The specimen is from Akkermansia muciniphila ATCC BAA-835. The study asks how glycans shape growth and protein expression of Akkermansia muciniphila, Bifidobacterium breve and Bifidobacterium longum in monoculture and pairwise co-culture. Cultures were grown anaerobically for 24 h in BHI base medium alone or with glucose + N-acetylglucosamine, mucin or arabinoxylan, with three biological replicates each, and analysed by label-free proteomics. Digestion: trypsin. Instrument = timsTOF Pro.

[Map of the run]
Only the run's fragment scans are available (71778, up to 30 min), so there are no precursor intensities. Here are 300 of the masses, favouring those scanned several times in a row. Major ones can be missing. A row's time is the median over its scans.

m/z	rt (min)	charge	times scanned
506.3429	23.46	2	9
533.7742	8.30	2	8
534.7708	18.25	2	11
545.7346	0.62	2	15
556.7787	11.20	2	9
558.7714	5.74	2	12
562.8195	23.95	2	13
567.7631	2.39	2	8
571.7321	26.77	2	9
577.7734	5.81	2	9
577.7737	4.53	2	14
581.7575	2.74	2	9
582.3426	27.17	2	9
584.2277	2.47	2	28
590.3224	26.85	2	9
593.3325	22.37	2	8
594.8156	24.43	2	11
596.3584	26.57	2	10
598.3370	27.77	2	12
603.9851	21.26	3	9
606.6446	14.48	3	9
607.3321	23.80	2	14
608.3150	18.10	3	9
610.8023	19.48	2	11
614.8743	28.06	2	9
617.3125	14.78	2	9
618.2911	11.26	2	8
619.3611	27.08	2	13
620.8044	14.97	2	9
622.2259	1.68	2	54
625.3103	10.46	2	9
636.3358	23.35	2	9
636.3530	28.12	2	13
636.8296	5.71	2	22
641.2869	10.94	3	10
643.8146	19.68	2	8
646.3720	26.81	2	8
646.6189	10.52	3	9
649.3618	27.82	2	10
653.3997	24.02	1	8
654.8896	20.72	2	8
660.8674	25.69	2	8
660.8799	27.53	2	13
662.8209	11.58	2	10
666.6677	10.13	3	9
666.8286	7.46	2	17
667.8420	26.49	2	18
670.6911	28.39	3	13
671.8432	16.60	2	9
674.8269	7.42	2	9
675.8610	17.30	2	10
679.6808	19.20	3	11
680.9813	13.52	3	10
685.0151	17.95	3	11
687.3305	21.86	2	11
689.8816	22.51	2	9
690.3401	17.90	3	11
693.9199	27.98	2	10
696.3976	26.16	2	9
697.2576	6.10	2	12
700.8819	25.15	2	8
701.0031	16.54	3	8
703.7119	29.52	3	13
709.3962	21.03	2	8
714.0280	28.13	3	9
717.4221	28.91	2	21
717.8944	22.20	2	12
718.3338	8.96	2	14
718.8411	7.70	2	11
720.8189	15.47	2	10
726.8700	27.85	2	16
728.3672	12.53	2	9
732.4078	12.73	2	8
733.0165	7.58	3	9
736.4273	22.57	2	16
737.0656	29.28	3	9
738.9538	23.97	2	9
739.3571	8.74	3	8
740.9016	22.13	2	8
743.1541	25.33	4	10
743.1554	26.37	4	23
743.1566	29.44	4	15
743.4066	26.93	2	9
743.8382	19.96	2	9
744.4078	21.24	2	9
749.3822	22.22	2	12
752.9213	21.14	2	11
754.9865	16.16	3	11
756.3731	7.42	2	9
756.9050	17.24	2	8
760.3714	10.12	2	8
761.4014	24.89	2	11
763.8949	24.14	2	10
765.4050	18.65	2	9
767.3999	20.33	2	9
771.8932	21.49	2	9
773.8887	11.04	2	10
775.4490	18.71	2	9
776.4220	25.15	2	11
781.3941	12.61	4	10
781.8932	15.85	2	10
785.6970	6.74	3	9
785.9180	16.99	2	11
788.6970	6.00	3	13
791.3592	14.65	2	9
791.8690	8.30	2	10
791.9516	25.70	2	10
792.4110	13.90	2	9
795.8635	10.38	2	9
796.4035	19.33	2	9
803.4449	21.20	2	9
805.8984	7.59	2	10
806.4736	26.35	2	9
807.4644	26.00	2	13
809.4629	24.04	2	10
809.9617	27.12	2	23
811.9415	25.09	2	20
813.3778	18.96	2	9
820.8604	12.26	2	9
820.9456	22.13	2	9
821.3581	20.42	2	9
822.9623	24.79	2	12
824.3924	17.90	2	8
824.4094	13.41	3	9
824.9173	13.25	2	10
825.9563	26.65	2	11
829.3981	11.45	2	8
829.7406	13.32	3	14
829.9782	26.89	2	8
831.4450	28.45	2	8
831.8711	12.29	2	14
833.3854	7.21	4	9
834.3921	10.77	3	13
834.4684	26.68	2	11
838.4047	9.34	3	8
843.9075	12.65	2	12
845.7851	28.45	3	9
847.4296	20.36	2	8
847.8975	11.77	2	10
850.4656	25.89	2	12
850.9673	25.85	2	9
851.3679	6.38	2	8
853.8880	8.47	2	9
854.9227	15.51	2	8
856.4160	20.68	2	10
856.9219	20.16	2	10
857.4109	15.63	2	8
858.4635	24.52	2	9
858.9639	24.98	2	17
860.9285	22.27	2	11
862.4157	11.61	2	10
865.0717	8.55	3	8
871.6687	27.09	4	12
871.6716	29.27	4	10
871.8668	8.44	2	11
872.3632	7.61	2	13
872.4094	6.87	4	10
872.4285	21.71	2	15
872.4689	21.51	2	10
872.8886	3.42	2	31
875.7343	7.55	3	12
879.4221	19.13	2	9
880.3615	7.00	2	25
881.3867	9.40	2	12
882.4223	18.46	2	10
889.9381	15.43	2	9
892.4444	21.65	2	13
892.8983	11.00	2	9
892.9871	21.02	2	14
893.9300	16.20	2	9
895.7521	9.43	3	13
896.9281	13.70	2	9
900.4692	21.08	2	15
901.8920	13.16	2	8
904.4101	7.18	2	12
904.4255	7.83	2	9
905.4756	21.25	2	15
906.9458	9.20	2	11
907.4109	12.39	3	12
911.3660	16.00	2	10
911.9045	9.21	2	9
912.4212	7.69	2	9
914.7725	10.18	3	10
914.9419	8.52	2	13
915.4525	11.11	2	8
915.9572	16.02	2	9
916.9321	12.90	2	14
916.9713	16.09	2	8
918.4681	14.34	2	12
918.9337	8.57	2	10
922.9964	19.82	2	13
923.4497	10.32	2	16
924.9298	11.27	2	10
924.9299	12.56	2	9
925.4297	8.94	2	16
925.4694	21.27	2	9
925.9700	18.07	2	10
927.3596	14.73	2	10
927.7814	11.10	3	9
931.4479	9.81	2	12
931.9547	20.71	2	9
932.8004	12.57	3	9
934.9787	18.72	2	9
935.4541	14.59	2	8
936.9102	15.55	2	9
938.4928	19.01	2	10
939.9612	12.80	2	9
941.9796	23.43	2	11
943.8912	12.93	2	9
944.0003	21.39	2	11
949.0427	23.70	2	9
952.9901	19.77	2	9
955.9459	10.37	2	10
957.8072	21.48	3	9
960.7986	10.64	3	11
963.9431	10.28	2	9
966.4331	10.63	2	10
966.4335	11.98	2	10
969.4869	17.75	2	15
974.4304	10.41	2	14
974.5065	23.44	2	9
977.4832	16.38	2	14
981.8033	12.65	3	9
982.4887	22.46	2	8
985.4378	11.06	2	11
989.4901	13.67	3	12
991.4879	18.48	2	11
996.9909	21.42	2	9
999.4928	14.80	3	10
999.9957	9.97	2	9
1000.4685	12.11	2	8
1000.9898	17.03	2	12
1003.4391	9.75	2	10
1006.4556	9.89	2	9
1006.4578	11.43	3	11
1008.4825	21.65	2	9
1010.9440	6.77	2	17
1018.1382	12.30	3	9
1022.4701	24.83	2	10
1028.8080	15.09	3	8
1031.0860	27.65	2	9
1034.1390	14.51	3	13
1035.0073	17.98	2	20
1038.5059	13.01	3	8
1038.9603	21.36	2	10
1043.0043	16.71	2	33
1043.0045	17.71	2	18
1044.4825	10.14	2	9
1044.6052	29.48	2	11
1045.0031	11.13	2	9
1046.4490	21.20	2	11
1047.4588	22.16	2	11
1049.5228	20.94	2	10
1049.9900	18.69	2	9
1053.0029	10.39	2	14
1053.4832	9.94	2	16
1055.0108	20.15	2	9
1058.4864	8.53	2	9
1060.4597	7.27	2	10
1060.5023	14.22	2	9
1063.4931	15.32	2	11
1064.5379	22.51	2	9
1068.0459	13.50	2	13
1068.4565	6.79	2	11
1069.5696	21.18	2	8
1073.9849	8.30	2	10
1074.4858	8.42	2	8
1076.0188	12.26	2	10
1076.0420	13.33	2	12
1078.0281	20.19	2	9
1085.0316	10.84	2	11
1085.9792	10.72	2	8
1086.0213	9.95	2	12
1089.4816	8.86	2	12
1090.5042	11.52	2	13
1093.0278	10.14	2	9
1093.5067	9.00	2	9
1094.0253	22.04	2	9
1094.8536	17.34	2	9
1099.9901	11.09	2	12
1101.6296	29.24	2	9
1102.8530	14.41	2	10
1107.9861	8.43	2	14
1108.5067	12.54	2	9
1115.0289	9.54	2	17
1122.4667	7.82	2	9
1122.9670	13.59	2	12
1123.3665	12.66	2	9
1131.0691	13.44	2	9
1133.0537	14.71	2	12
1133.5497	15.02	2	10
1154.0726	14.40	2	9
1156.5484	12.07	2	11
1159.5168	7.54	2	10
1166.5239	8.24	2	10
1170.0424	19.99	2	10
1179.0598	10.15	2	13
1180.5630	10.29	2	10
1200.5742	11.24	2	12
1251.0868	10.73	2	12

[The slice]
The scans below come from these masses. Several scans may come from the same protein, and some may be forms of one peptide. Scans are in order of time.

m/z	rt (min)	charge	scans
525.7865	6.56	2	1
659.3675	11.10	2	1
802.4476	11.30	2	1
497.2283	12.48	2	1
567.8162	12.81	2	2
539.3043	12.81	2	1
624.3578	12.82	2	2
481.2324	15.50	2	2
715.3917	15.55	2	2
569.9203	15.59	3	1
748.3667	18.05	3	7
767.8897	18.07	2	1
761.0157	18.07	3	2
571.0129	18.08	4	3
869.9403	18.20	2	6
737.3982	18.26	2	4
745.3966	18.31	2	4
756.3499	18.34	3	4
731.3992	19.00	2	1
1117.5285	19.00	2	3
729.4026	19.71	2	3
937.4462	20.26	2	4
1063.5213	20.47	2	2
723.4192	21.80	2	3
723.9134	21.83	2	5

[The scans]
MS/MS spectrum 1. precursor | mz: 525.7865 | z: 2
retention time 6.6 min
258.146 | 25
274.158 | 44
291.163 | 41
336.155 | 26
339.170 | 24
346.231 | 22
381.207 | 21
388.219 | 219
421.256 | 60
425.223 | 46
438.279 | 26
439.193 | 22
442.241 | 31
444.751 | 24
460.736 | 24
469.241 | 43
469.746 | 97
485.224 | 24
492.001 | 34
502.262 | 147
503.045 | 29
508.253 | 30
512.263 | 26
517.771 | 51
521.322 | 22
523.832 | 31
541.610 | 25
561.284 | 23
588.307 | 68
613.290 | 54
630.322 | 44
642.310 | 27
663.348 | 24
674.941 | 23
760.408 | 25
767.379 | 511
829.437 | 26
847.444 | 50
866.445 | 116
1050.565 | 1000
Assignment: IAVHQNPSGK - firm
Source protein: Ketol-acid reductoisomerase (NADP(+)) (ilvC, B2URB8)
Ions assigned:
precursor	1050.57
y7	767.38
y4	388.22
y5	502.26
y8	866.45
b4	421.26
y6-NH3	613.29
b8	847.44
y8-NH3^2	425.22
y6	630.32
y9^2	469.24
y3	291.16
b8-H2O	829.44
b7	760.41
y9-NH3^2	460.74
b6	663.35

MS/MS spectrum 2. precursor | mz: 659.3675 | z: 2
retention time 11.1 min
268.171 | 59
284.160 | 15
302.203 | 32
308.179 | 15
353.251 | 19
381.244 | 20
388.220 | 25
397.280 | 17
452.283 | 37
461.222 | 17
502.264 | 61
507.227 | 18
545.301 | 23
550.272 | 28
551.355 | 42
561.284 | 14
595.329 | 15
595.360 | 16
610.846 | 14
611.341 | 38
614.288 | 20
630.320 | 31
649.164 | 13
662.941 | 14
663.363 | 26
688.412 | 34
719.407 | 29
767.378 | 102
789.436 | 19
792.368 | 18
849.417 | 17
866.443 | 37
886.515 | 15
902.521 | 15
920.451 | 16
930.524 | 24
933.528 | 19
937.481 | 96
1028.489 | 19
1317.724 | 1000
Relative to scan 1, the neutral mass is about 267.16 Da heavier. Recurring here: scan 1's y4, y5, y6, y7 and y8. Shifted by that mass: that scan's b4 to 688.41 (b7 here), b6 to 930.52 (b9 here).
Assignment: PGLIAVHQNPSGK - firm
Source protein: Ketol-acid reductoisomerase (NADP(+)) (ilvC, B2URB8)
Ions assigned:
precursor	1317.72
y7	767.38
y9	937.48
y5	502.26
b6	551.36
y8	866.44
b5	452.28
b7	688.41
y6	630.32
y4	388.22
b9	930.52
b4	381.24
a4	353.25
internal-LIAV	397.28
y8-NH3	849.42
y9-NH3	920.45
a9	902.52
y12^2	610.85

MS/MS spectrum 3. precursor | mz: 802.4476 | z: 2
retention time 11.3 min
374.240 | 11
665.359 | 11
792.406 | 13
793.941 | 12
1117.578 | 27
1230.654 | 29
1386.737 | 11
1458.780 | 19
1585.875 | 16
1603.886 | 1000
Assignment: REALGQHPVEIVGAK - good
Source protein: Ketol-acid reductoisomerase (NADP(+)) (ilvC, B2URB8)
Ions assigned:
precursor	1603.89
b11	1230.65
b10	1117.58
b7	792.41
precursor-NH3^2	793.94
y4	374.24
b12^2	665.36
b13	1386.74

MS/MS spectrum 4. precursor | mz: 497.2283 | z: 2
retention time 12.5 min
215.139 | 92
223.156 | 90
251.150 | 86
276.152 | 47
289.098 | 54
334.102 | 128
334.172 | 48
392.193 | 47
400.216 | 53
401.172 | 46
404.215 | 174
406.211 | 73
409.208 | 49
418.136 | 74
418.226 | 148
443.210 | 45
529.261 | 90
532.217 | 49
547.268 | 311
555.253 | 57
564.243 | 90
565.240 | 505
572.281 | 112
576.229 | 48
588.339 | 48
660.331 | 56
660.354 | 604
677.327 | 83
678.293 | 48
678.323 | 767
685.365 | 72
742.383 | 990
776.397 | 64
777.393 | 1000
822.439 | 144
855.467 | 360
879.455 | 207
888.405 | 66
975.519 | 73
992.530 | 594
Assignment: DW[Dioxidation]LEEAAK - tentative
Source protein: Ketol-acid reductoisomerase (NADP(+)) (ilvC, B2URB8), if the peptide is right
Ions assigned:
y6	660.35
y5	547.27
y4	418.23
b2	334.10
y5-H2O	529.26
y4-H2O	400.22
b4	576.23

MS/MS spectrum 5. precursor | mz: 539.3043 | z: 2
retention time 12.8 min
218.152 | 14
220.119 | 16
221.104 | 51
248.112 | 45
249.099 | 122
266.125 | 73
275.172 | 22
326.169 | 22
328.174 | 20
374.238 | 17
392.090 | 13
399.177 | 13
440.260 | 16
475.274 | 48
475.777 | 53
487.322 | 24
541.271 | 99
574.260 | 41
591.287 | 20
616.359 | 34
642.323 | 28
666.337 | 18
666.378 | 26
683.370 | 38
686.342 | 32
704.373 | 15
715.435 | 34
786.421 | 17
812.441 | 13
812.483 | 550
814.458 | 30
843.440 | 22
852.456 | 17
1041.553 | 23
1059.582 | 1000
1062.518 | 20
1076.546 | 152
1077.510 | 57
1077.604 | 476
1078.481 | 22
Compared with scan 3, this peptide measures about 526.29 Da lighter. Recurring here: scan 3's y4. Shifted by that mass: that scan's b7 to 266.13 (b2 here), b10 to 591.29 (b5 here), b11 to 704.37 (b6 here).
Assignment: QHPVEIVGAK - firm
Source protein: Ketol-acid reductoisomerase (NADP(+)) (ilvC, B2URB8)
Ions assigned:
y8	812.48
precursor	1077.60
b2-NH3	249.10
b2	266.13
y9^2 iso1	475.78
y9^2	475.27
b2-H2O	248.11
b5-NH3	574.26
y6	616.36
y7	715.44
y5	487.32
internal-PVE	326.17
y3	275.17
b8-NH3	843.44
b5	591.29
b7-NH3	786.42
y4	374.24
b6	704.37
y2	218.15

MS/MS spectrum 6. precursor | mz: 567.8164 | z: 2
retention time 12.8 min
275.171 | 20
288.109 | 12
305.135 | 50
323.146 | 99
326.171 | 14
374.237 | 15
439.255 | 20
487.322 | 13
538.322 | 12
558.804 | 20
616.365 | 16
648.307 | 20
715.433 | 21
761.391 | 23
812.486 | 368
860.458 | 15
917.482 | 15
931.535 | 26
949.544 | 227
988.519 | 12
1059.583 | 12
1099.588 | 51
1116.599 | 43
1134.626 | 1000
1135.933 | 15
Compared with scan 5, this peptide measures about 57.02 Da heavier. Shared peaks include scan 5's y3, y4, y5, y6, y7 and y8. Moved by the same mass: that scan's b2 to 323.15 (b3 here), b5 to 648.31 (b6 here), b6 to 761.39 (b7 here).
Assignment: GQHPVEIVGAK - firm
Source protein: Ketol-acid reductoisomerase (NADP(+)) (ilvC, B2URB8)
Ions assigned:
precursor	1134.63
y8	812.49
y9	949.54
b3	323.15
b3-H2O	305.14
y9-H2O	931.54
b7	761.39
y7	715.43
precursor-H2O^2	558.80
y3	275.17
b6	648.31
internal-PVEI	439.26
y6	616.37
y4	374.24
b8	860.46
b9	917.48
internal-PVE	326.17
y5	487.32
internal-PVEIV	538.32
y10-H2O	1059.58
b10	988.52

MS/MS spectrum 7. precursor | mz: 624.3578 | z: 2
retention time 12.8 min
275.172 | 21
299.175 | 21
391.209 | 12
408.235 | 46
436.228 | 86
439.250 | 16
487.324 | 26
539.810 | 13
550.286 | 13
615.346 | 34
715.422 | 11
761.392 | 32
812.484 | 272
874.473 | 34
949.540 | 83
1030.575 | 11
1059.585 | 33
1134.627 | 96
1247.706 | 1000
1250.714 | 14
Compared with scan 6, this peptide measures about 113.08 Da heavier. Shared peaks include scan 6's y3, y5, y7, y8 and y9. Shifted by that mass: that scan's b3 to 436.23 (b4 here), b6 to 761.39 (b7 here), b7 to 874.47 (b8 here), b9 to 1030.58 (b10 here).
Assignment: LGQHPVEIVGAK - firm
Source protein: Ketol-acid reductoisomerase (NADP(+)) (ilvC, B2URB8)
Ions assigned:
precursor	1247.71
y8	812.48
y11	1134.63
b4	436.23
y9	949.54
a4	408.24
b8	874.47
precursor-H2O^2	615.35
y10-H2O	1059.59
b7	761.39
y5	487.32
y3	275.17
b3	299.18
y7	715.42
b10	1030.58

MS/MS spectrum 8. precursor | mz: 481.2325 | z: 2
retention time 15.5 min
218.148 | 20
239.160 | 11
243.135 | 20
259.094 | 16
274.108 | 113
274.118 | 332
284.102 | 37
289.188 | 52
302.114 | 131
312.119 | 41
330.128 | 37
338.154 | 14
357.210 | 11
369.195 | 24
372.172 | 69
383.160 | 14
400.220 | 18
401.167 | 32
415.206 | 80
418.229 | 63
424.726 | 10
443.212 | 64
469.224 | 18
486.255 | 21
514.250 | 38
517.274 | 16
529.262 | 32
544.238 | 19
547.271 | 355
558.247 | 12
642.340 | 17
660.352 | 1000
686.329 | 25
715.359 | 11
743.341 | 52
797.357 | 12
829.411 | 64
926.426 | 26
Assignment: DWLEEAAK - firm
Source protein: Ketol-acid reductoisomerase (NADP(+)) (ilvC, B2URB8)
Ions assigned:
y6	660.35
y5	547.27
a2	274.12
b2	302.11
y7-NH3^2	415.21
internal-LEEA	443.21
y7-NH3	829.41
y4	418.23
y3	289.19
internal-EEA-H2O	312.12
b2-H2O	284.10
internal-EEA	330.13
internal-EEAA	401.17
y5-H2O	529.26
y2	218.15
internal-LE	243.14
b4	544.24
y4-H2O	400.22
y6-H2O	642.34
internal-EE	259.09
b7-H2O	797.36

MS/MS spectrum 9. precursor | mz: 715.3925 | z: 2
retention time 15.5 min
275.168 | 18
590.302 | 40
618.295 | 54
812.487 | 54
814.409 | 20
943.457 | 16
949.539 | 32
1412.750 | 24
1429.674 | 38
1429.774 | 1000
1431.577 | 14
Assignment: [Glu->pyro-Glu]-EALGQHPVEIVGAK - speculative
Source protein: Ketol-acid reductoisomerase (NADP(+)) (ilvC, B2URB8), if the peptide is right
Ions assigned:
precursor	1429.77
y8	812.49
b6	618.30
a6	590.30
y9	949.54
b8	814.41
y3	275.17
b9	943.46

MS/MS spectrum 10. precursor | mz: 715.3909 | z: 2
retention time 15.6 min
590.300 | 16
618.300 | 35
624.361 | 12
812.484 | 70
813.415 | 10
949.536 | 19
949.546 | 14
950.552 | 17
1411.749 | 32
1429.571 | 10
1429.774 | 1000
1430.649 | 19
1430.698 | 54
Assignment: [Glu->pyro-Glu]-EALGQHPVEIVGAK - tentative
Source protein: Ketol-acid reductoisomerase (NADP(+)) (ilvC, B2URB8), if the peptide is right
Ions assigned:
precursor	1429.77
y8	812.48
b6	618.30
y9	949.55
y12^2	624.36

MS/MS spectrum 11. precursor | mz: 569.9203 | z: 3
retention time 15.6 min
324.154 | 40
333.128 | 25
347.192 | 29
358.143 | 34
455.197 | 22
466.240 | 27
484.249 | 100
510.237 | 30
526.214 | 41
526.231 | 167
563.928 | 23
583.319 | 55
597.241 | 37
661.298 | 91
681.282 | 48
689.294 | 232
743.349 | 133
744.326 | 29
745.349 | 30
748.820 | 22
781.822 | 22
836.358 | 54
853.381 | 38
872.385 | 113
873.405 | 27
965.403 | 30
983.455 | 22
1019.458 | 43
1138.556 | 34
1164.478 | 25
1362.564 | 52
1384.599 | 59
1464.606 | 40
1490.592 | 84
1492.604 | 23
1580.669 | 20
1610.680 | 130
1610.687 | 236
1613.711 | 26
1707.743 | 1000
Assignment: PPEMAYFEC[Carbamidomethyl]VHEAK - firm
Source protein: Ketol-acid reductoisomerase (NADP(+)) (ilvC, B2URB8)
Ions assigned:
precursor	1707.74
y13	1610.69
b6	689.29
b5	526.23
y6	743.35
y7	872.39
y4	484.25
a6	661.30
b12	1490.59
y11	1384.60
y5	583.32
b7	836.36
b11^2	681.28
y8	1019.46
b3	324.15
internal-PEM	358.14
y8^2	510.24
b8	965.40
y3	347.19
y4-H2O	466.24
b4	455.20

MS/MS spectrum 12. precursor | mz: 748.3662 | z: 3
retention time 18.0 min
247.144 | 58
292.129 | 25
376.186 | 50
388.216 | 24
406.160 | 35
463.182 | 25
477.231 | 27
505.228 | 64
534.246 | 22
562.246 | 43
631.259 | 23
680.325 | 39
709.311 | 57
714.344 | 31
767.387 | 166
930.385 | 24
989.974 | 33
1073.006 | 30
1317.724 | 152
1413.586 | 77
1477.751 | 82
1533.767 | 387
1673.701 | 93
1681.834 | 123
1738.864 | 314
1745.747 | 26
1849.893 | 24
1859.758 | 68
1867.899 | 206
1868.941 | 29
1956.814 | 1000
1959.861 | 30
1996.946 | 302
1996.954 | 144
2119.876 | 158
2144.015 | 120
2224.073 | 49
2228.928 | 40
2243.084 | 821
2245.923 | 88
Assignment: VFEEGFGC[Carbamidomethyl]PGLIAVHQNPSGK - firm
Source protein: Ketol-acid reductoisomerase (NADP(+)) (ilvC, B2URB8)
Ions assigned:
precursor	2243.08
y17	1738.86
y18	1867.90
y7	767.39
y13	1317.72
y19	1996.95
y16	1681.83
y20	2144.02
y14	1477.75
b4	505.23
b2	247.14
b6	709.31
b3	376.19
b5	562.25
internal-FEE	406.16
y19-H2O^2	989.97
a4	477.23
internal-FEEG	463.18
y18-H2O	1849.89
y4	388.22

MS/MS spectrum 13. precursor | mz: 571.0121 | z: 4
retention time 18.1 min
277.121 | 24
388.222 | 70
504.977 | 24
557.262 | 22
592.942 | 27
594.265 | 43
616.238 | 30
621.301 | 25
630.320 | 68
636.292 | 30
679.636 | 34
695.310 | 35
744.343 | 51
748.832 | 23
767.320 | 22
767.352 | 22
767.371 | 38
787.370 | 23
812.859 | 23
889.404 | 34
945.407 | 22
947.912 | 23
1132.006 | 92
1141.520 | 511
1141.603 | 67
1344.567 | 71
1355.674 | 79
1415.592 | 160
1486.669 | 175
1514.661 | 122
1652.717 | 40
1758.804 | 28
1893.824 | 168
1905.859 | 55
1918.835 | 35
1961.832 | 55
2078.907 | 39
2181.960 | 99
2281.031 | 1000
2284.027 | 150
Assignment: unidentified

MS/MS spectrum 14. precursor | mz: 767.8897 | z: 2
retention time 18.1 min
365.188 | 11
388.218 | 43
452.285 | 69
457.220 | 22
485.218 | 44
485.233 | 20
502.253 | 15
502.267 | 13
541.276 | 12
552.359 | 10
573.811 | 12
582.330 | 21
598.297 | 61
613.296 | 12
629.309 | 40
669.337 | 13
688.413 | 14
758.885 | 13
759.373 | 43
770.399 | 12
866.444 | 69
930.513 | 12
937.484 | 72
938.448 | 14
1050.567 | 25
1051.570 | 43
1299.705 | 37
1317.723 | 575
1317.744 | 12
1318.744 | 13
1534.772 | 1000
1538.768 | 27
Against scan 2, this peptide measures about 217.04 Da heavier. Recurring here: that scan's y4, y5, y8 and y9. Shifted by that mass: that scan's b4 to 598.30 (b6 here), b5 to 669.34 (b7 here).
Assignment: GC[Carbamidomethyl]PGLIAVHQNPSGK - firm
Source protein: Ketol-acid reductoisomerase (NADP(+)) (ilvC, B2URB8)
Ions assigned:
precursor	1534.77
y13	1317.72
y9	937.48
internal-PGLIA	452.29
y8	866.44
b6	598.30
b5	485.22
precursor-NH3^2	759.37
y4	388.22
y13-H2O	1299.71
y10	1050.57
a5	457.22
y11^2	582.33
y5-NH3	485.23
y5	502.27
precursor-H2O^2	758.89
b7	669.34
y11-NH3^2	573.81
y6-NH3	613.30

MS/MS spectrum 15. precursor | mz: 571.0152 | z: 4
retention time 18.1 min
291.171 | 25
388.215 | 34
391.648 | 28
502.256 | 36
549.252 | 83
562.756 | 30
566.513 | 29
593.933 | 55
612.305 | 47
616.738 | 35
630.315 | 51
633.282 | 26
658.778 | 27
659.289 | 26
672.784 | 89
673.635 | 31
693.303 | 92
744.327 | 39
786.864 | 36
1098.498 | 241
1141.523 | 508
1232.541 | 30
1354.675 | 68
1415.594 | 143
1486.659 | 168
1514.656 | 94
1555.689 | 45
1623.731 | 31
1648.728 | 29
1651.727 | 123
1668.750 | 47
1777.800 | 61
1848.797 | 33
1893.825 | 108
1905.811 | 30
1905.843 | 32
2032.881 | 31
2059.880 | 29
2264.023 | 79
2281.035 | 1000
Assignment: VFEEGFGC[Carbamidomethyl]PGLIAVHQNPSGK plus a potassium ion in place of a proton (+37.956 Da), site not determined - tentative
Source protein: Ketol-acid reductoisomerase (NADP(+)) (ilvC, B2URB8), if the peptide is right
Ions assigned:
precursor	2281.04
a14	1486.66
b13	1415.59
b15	1651.73
b17	1893.83
b14	1514.66
y6	630.32
y6-H2O	612.31
y5	502.26
y4	388.22
y18	1905.84
a15	1623.73
b19-H2O	2059.88
precursor-H2O^4	566.51
y3	291.17

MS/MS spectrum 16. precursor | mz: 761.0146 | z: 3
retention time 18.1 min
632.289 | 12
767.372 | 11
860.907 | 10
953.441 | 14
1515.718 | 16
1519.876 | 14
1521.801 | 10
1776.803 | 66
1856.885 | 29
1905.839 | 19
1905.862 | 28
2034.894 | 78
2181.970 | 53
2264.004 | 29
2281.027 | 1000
Assignment: no reliable match

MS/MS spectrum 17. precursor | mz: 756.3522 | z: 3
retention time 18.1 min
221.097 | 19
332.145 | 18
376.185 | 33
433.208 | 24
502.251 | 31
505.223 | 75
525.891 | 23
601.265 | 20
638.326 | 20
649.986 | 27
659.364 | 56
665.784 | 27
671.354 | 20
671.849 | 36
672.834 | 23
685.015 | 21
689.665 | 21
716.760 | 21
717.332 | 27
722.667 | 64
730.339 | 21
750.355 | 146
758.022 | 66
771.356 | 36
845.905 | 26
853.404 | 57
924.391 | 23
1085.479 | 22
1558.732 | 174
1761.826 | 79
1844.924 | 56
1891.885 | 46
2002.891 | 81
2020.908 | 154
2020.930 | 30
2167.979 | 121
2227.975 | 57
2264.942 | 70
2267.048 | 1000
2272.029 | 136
Assignment: no confident match

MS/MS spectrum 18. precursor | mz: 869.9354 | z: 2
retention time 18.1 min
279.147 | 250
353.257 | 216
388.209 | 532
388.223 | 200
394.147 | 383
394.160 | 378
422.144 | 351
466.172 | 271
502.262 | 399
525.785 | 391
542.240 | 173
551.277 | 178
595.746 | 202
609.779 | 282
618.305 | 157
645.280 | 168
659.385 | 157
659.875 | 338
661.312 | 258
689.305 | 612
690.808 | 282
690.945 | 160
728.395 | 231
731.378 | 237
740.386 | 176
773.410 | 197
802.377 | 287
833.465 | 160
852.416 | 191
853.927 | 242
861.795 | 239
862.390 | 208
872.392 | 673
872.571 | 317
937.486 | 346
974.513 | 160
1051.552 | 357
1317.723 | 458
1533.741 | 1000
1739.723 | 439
Relative to scan 14, the neutral mass is about 204.09 Da heavier. The peaks in common include scan 14's y4, y5, y9 and y13. Shifted by that mass: that scan's b5 to 689.31 (b7 here), b6 to 802.38 (b8 here).
Assignment: GFGC[Carbamidomethyl]PGLIAVHQNPSGK - tentative
Source protein: Ketol-acid reductoisomerase (NADP(+)) (ilvC, B2URB8), if the peptide is right
Ions assigned:
b7	689.31
y13	1317.72
y5	502.26
y10^2	525.79
b4	422.14
y9	937.49
b8	802.38
a7	661.31
y4	388.22

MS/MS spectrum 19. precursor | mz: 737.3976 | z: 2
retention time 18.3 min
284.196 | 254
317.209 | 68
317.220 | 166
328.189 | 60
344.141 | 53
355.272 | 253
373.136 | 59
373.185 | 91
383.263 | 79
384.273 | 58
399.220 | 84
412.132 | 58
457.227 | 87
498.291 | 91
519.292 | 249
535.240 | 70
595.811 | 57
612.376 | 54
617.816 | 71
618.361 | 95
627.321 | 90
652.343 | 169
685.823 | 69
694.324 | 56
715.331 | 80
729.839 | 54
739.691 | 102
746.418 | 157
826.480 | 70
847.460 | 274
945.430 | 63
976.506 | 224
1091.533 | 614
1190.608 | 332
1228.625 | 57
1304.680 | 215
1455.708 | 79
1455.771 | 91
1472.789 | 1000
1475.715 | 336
Assignment: VALVDETQVW[Oxidation]AVK - good
Source protein: Large ribosomal subunit protein bL35 (rpmI, B2ULJ0)
Ions assigned:
y9	1091.53
y10	1190.61
y7	847.46
b3	284.20
a4	355.27
y4	519.29
y8	976.51
y11^2	652.34
y3	317.22
y6	746.42
y5	618.36
b5	498.29
internal-VW[Oxidation]A	373.19
internal-LVDE	457.23
internal-ALVD	399.22
b4	383.26
b11	1228.63
y10^2	595.81

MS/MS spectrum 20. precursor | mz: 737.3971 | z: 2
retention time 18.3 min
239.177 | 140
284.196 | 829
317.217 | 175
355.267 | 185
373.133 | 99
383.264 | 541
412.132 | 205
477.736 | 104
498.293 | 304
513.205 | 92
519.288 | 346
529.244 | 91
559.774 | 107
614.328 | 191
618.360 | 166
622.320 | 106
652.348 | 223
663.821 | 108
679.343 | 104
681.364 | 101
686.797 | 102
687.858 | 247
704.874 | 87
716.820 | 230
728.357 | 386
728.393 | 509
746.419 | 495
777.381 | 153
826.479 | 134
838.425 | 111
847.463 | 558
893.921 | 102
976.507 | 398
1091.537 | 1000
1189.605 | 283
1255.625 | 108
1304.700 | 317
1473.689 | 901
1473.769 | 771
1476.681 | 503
Same precursor as scan 19 and at about the same time. The peaks in common include scan 19's y3, y4, y5, y6, y7, y8, y9 and y11^2.
Assignment: VALVDETQVW[Oxidation]AVK - good
Source protein: Large ribosomal subunit protein bL35 (rpmI, B2ULJ0)
Ions assigned:
y9	1091.54
b3	284.20
y7	847.46
b4	383.26
y6	746.42
y8	976.51
y4	519.29
b5	498.29
y12^2	687.86
y11^2	652.35
a4	355.27
y3	317.22
y5	618.36
b8-H2O	838.43
y12-NH3^2	679.34

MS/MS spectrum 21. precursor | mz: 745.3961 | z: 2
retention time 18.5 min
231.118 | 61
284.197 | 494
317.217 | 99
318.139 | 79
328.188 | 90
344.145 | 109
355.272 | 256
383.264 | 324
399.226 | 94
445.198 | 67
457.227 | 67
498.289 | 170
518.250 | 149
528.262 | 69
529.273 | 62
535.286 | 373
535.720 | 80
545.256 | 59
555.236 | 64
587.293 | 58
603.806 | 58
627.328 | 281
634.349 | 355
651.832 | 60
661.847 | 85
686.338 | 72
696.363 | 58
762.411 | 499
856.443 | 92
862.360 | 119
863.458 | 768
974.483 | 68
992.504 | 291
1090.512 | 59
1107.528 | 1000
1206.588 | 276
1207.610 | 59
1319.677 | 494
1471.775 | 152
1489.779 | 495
Relative to scan 19, the neutral mass is about 16.00 Da heavier. Shared peaks include that scan's b3, b4, b5 and y3. Moved by the same mass: that scan's y4 to 535.29, y5 to 634.35, y6 to 762.41, y7 to 863.46, y8 to 992.50.
Assignment: VALVDETQVW[Dioxidation]AVK - good
Source protein: Large ribosomal subunit protein bL35 (rpmI, B2ULJ0)
Ions assigned:
y9	1107.53
y7	863.46
y6	762.41
precursor	1489.78
b3	284.20
y11	1319.68
y4	535.29
y5	634.35
b4	383.26
y8	992.50
b6	627.33
y10	1206.59
a4	355.27
b5	498.29
internal-VDE	344.15
y3	317.22
b8	856.44
internal-LVD	328.19
y8-H2O	974.48
internal-LVDE	457.23
y11-NH3^2	651.83
y9-H2O^2	545.26
y9-NH3	1090.51
y10^2	603.81

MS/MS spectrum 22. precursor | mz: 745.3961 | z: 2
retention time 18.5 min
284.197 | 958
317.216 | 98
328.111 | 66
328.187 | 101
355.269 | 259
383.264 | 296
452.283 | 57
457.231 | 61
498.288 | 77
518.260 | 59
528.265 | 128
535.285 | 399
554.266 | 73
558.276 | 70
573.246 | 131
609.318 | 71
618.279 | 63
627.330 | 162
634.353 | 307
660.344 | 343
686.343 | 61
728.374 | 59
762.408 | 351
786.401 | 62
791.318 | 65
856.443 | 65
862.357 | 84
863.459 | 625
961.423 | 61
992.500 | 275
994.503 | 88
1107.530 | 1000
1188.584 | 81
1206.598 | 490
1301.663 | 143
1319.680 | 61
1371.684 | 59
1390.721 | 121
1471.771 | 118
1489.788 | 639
Same precursor as scan 21 and at about the same time. The peaks in common include scan 21's y4, y5, y6, y7, y8, y9, y10 and y11.
Assignment: VALVDETQVW[Dioxidation]AVK - good
Source protein: Large ribosomal subunit protein bL35 (rpmI, B2ULJ0)
Ions assigned:
y9	1107.53
b3	284.20
precursor	1489.79
y7	863.46
y10	1206.60
y4	535.29
y6	762.41
y11^2	660.34
y5	634.35
b4	383.26
y8	992.50
a4	355.27
b6	627.33
y11-H2O	1301.66
y12	1390.72
internal-LVD	328.19
y3	317.22
y10-H2O	1188.58
b5	498.29
y9^2	554.27
b6-H2O	609.32
b8	856.44
internal-LVDE	457.23
y11	1319.68
y4-NH3	518.26
b7	728.37

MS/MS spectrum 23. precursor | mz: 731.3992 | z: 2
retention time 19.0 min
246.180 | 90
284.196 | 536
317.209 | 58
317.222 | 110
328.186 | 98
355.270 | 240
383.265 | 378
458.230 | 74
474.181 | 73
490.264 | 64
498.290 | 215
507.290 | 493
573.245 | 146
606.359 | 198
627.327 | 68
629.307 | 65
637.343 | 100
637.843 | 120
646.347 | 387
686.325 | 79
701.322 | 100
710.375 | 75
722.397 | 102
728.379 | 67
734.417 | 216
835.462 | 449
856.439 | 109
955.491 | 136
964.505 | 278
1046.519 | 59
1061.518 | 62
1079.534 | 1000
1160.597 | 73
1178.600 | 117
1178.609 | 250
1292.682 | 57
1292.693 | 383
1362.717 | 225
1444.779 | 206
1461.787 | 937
Against scan 20, the neutral mass is about 12.00 Da lighter. Recurring here: that scan's b3, b4, b5 and y3. Shifted by that mass: scan 20's y4 to 507.29, y5 to 606.36, y6 to 734.42, y7 to 835.46, y8 to 964.51.
Assignment: VALVDETQVW[Trp->Kynurenin]AVK - good
Source protein: Large ribosomal subunit protein bL35 (rpmI, B2ULJ0)
Ions assigned:
y9	1079.53
precursor	1461.79
b3	284.20
y4	507.29
y7	835.46
y11^2	646.35
b4	383.27
y8	964.51
y10	1178.61
a4	355.27
y12	1362.72
y6	734.42
b5	498.29
y5	606.36
y11-H2O^2 iso1	637.84
y3	317.22
b8	856.44
precursor-H2O^2	722.40
y11-H2O^2	637.34
internal-LVD	328.19
y2	246.18
b7-H2O	710.38
internal-DETQ	474.18
y10-H2O	1160.60
b6	627.33
b7	728.38
y4-NH3	490.26
y9-H2O	1061.52

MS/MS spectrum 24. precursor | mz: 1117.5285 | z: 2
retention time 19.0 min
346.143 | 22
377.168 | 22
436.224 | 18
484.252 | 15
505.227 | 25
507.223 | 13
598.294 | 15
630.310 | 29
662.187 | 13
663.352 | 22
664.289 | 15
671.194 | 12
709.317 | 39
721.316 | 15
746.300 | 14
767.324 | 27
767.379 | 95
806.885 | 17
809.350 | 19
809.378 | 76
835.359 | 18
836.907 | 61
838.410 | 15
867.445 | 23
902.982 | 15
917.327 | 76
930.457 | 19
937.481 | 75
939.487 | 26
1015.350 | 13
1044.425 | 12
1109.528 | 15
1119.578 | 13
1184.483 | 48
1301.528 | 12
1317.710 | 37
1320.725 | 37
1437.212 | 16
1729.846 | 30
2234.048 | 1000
Assignment: VFEEGFGC[Trioxidation]PGLIAVHQNPSGK - tentative
Source protein: Ketol-acid reductoisomerase (NADP(+)) (ilvC, B2URB8), if the peptide is right
Ions assigned:
precursor	2234.05
y7	767.38
b8	917.33
y9	937.48
y16^2	836.91
b11	1184.48
b6	709.32
y13	1317.71
y17	1729.85
y6	630.31
b4	505.23
y5-H2O	484.25

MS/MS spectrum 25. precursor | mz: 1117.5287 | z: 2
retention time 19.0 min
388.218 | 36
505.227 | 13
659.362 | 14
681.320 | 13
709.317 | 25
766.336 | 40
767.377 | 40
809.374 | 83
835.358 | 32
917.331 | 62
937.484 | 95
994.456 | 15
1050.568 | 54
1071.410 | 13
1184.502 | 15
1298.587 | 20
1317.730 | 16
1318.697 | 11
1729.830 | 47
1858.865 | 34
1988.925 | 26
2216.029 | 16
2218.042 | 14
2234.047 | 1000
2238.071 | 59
Against scan 12, this peptide measures about 9.03 Da lighter. The peaks in common include scan 12's b4, b6, y4, y7 and y13. Moved by the same mass: scan 12's y17 to 1729.83, y18 to 1858.87.
Assignment: VFEEGFGC[Trioxidation]PGLIAVHQNPSGK - good
Source protein: Ketol-acid reductoisomerase (NADP(+)) (ilvC, B2URB8)
Ions assigned:
precursor	2234.05
y9	937.48
b8	917.33
y10	1050.57
y17	1729.83
b7	766.34
y7	767.38
y4	388.22
y18	1858.87
b6	709.32
y13	1317.73
y19^2	994.46
b11	1184.50
y13^2	659.36
b4	505.23
a6	681.32
b10	1071.41

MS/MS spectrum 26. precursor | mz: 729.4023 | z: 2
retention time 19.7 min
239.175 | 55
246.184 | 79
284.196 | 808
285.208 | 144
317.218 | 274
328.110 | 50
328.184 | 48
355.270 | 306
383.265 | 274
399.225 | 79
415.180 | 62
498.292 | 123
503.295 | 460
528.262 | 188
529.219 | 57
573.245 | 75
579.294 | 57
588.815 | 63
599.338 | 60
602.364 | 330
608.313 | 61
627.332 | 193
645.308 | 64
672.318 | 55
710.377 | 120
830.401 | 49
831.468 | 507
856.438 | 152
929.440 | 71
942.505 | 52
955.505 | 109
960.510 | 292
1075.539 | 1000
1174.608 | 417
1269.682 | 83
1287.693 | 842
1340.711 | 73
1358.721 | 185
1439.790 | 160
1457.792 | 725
Against scan 23, this peptide measures about 3.99 Da lighter. The peaks in common include that scan's b3, b4, b5, b6, b8, y2 and y3. Shifted by that mass: that scan's y4 to 503.30, y5 to 602.36, y7 to 831.47, y8 to 960.51, y9 to 1075.54.
Assignment: VALVDETQVWAVK - firm
Source protein: Large ribosomal subunit protein bL35 (rpmI, B2ULJ0)
Ions assigned:
y9	1075.54
y11	1287.69
b3	284.20
precursor	1457.79
y7	831.47
y4	503.30
y10	1174.61
y5	602.36
a4	355.27
y8	960.51
b4	383.27
y3	317.22
b6	627.33
y12	1358.72
b8	856.44
b5	498.29
b7-H2O	710.38
b9	955.51
y11-H2O	1269.68
y2	246.18
internal-ALVD	399.23
y12-H2O	1340.71
a6	599.34
y10-NH3^2	579.29
y8-H2O	942.51
internal-LVD	328.18

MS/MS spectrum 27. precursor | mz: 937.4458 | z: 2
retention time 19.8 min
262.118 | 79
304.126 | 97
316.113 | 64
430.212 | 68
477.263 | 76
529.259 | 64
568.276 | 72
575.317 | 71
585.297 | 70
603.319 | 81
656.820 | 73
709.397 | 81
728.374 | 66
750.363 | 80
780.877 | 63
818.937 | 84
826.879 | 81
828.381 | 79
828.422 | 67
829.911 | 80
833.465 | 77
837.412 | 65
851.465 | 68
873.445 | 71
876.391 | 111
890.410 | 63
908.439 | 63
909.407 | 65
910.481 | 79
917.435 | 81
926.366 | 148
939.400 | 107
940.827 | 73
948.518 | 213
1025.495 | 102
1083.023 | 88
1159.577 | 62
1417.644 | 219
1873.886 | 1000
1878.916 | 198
Assignment: VFEEGFGC[Carbamidomethyl]PGLIAVHQN - good
Source protein: Ketol-acid reductoisomerase (NADP(+)) (ilvC, B2URB8)
Ions assigned:
y9	948.52
b8	926.37
y12^2	656.82
y5	568.28
y8	851.47

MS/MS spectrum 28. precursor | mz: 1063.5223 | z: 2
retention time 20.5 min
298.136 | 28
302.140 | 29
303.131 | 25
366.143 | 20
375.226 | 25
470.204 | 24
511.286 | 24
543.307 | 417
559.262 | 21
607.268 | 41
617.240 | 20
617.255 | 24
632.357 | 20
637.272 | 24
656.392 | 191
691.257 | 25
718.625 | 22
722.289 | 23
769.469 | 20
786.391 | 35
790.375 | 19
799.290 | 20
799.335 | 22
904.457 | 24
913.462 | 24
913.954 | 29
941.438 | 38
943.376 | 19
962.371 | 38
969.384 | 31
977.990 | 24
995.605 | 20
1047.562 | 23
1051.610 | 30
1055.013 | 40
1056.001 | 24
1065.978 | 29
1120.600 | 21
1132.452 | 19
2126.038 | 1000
Assignment: TAEFGEYYNGPQILPAEVK - good
Source protein: Ketol-acid reductoisomerase (NADP(+)) (ilvC, B2URB8)
Ions assigned:
precursor	2126.04
y5	543.31
y6	656.39
precursor-NH3^2	1055.01
y10	1051.61
b3	302.14
internal-PAE	298.14
y3	375.23
b6-H2O	617.26
y16-NH3^2	904.46
y7	769.47
b8-H2O	943.38
b10	1132.45

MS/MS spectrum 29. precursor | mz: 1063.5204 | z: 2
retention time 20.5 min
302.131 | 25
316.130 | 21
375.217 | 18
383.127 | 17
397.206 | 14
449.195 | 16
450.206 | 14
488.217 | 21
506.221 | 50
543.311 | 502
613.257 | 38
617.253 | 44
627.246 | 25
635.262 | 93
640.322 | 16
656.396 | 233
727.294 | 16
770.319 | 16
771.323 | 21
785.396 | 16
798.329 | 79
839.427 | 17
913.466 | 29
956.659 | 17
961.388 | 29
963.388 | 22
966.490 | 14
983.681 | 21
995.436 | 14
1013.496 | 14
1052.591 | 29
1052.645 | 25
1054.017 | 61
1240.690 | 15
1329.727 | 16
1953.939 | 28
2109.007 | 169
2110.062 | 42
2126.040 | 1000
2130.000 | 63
Same precursor as scan 28 and at about the same time. The peaks in common include that scan's y3, y5 and y6.
Assignment: TAEFGEYYNGPQILPAEVK - firm
Source protein: Ketol-acid reductoisomerase (NADP(+)) (ilvC, B2URB8)
Ions assigned:
precursor	2126.04
y5	543.31
y6	656.40
b6	635.26
b7	798.33
b5	506.22
b6-H2O	617.25
b8	961.39
y17	1953.94
b3	302.13
b5-H2O	488.22
y3	375.22
y15^2	839.43
b4	449.20
internal-PAEV	397.21

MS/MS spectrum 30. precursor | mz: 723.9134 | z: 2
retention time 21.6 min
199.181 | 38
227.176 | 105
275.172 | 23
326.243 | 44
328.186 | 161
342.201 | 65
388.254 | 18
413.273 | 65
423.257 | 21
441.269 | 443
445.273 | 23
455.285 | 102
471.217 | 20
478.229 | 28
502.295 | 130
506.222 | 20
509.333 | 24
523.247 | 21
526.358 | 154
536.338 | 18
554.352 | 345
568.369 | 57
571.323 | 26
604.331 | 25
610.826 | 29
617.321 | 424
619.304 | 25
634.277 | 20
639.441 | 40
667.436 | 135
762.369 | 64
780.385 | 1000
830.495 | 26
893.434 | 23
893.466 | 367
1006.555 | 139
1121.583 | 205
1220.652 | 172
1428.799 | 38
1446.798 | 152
Assignment: LIVDLIYN[Deamidated]GGIQK - firm
Source protein: Ketol-acid reductoisomerase (NADP(+)) (ilvC, B2URB8)
Ions assigned:
y7	780.39
b4	441.27
y6	617.32
y8	893.47
b5	554.35
y10	1121.58
y11	1220.65
internal-IVD	328.19
a5	526.36
y9	1006.56
b6	667.44
y5	502.30
b2	227.18
a4	413.27
internal-DLI	342.20
b3	326.24
a6	639.44
a2	199.18
y11^2	610.83
b7	830.50
y4	445.27
y2	275.17
b4-H2O	423.26
y3	388.25
b5-H2O	536.34

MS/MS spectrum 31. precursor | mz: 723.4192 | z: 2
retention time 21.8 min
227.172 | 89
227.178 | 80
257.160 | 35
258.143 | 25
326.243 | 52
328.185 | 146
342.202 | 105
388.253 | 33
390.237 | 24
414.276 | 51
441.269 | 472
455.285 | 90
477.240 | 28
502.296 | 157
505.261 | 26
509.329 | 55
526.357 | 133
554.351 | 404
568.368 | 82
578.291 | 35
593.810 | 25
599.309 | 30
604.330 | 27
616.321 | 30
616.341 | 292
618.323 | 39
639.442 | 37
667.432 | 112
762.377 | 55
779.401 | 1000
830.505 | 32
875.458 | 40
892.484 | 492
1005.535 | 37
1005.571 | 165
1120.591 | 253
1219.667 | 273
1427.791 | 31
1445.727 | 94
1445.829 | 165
Against scan 30, this peptide measures about 0.99 Da lighter. Shared peaks include scan 30's b2, b3, b4, b5, b6, b7, y3 and y5. Moved by the same mass: scan 30's y6 to 616.34, y7 to 779.40, y8 to 892.48, y9 to 1005.57, y10 to 1120.59.
Assignment: LIVDLIYNGGIQK - firm
Source protein: Ketol-acid reductoisomerase (NADP(+)) (ilvC, B2URB8)
Ions assigned:
y7	779.40
y8	892.48
b4	441.27
b5	554.35
y6	616.34
y11	1219.67
y10	1120.59
precursor	1445.83
y9	1005.57
y5	502.30
internal-IVD	328.19
a5	526.36
b6	667.43
internal-DLI	342.20
b2	227.18
y7-NH3	762.38
b3	326.24
y8-NH3	875.46
a6	639.44
y2-H2O	257.16
y3	388.25
b7	830.51
y6-NH3	599.31
internal-DLIY	505.26
y2-NH3	258.14
internal-LIY	390.24

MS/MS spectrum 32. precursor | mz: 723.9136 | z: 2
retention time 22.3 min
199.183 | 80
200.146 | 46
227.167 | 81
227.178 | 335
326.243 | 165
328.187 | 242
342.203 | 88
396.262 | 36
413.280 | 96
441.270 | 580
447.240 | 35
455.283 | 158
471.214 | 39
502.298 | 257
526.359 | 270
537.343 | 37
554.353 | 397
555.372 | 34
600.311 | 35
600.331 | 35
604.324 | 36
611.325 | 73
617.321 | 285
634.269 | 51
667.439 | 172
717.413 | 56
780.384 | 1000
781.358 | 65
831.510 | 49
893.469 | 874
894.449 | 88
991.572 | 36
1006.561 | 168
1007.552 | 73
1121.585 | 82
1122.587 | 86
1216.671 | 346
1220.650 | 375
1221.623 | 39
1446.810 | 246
Same precursor as scan 30. Recurring here: that scan's b6, y5, y6, y7, y8, y9, y10 and y11.
Assignment: LIVDLIYN[Deamidated]GGIQK - firm
Source protein: Ketol-acid reductoisomerase (NADP(+)) (ilvC, B2URB8)
Ions assigned:
y7	780.38
y8	893.47
b4	441.27
b5	554.35
y11	1220.65
b2	227.18
y6	617.32
a5	526.36
y5	502.30
precursor	1446.81
internal-IVD	328.19
b6	667.44
y9	1006.56
b3	326.24
internal-DLI	342.20
y10 iso1	1122.59
y10	1121.59
a2	199.18
y8^2	447.24

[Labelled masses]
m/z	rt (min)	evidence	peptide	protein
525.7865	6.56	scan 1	IAVHQNPSGK	ilvC
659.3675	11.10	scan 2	PGLIAVHQNPSGK	ilvC
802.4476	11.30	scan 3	REALGQHPVEIVGAK	ilvC
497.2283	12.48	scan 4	DW[Dioxidation]LEEAAK (only a guess)	ilvC, if the peptide is right
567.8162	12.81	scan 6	GQHPVEIVGAK	ilvC
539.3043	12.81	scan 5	QHPVEIVGAK	ilvC
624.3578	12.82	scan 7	LGQHPVEIVGAK	ilvC
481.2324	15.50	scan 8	DWLEEAAK	ilvC
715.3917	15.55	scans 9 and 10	[Glu->pyro-Glu]-EALGQHPVEIVGAK (only a guess)	ilvC, if the peptide is right
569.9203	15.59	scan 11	PPEMAYFEC[Carbamidomethyl]VHEAK	ilvC
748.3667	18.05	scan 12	VFEEGFGC[Carbamidomethyl]PGLIAVHQNPSGK	ilvC
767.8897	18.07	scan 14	GC[Carbamidomethyl]PGLIAVHQNPSGK	ilvC
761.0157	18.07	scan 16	not assigned	-
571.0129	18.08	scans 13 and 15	VFEEGFGC[Carbamidomethyl]PGLIAVHQNPSGK with a potassium ion in place of a proton (+37.956 Da) (unlocalised) (only a guess)	ilvC, if the peptide is right
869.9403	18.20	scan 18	GFGC[Carbamidomethyl]PGLIAVHQNPSGK (uncertain)	ilvC, if the peptide is right
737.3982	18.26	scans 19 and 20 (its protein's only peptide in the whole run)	VALVDETQVW[Oxidation]AVK	rpmI (rests on one peptide)
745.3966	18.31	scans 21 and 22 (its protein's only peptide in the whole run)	VALVDETQVW[Dioxidation]AVK	rpmI (rests on one peptide)
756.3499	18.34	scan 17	not assigned	-
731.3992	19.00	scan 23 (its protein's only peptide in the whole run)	VALVDETQVW[Trp->Kynurenin]AVK	rpmI (rests on one peptide)
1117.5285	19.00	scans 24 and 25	VFEEGFGC[Trioxidation]PGLIAVHQNPSGK	ilvC
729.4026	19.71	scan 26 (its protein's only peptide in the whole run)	VALVDETQVWAVK	rpmI (rests on one peptide)
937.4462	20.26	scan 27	VFEEGFGC[Carbamidomethyl]PGLIAVHQN	ilvC
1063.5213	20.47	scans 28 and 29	TAEFGEYYNGPQILPAEVK	ilvC
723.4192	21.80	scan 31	LIVDLIYNGGIQK	ilvC
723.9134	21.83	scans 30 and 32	LIVDLIYN[Deamidated]GGIQK	ilvC

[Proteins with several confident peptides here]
- Scans 1, 2, 3, 5, 6, 7, 8, 11, 12, 14, 25, 27, 28, 29, 30, 31 and 32: 13 peptides of Ketol-acid reductoisomerase (NADP(+)) (ilvC, B2URB8). These scans cover residues 138-158, 218-244, 252-270, 288-295 and 304-318 of its 326 residues. Scans 4, 9, 10, 15, 18 and 24 may belong here too.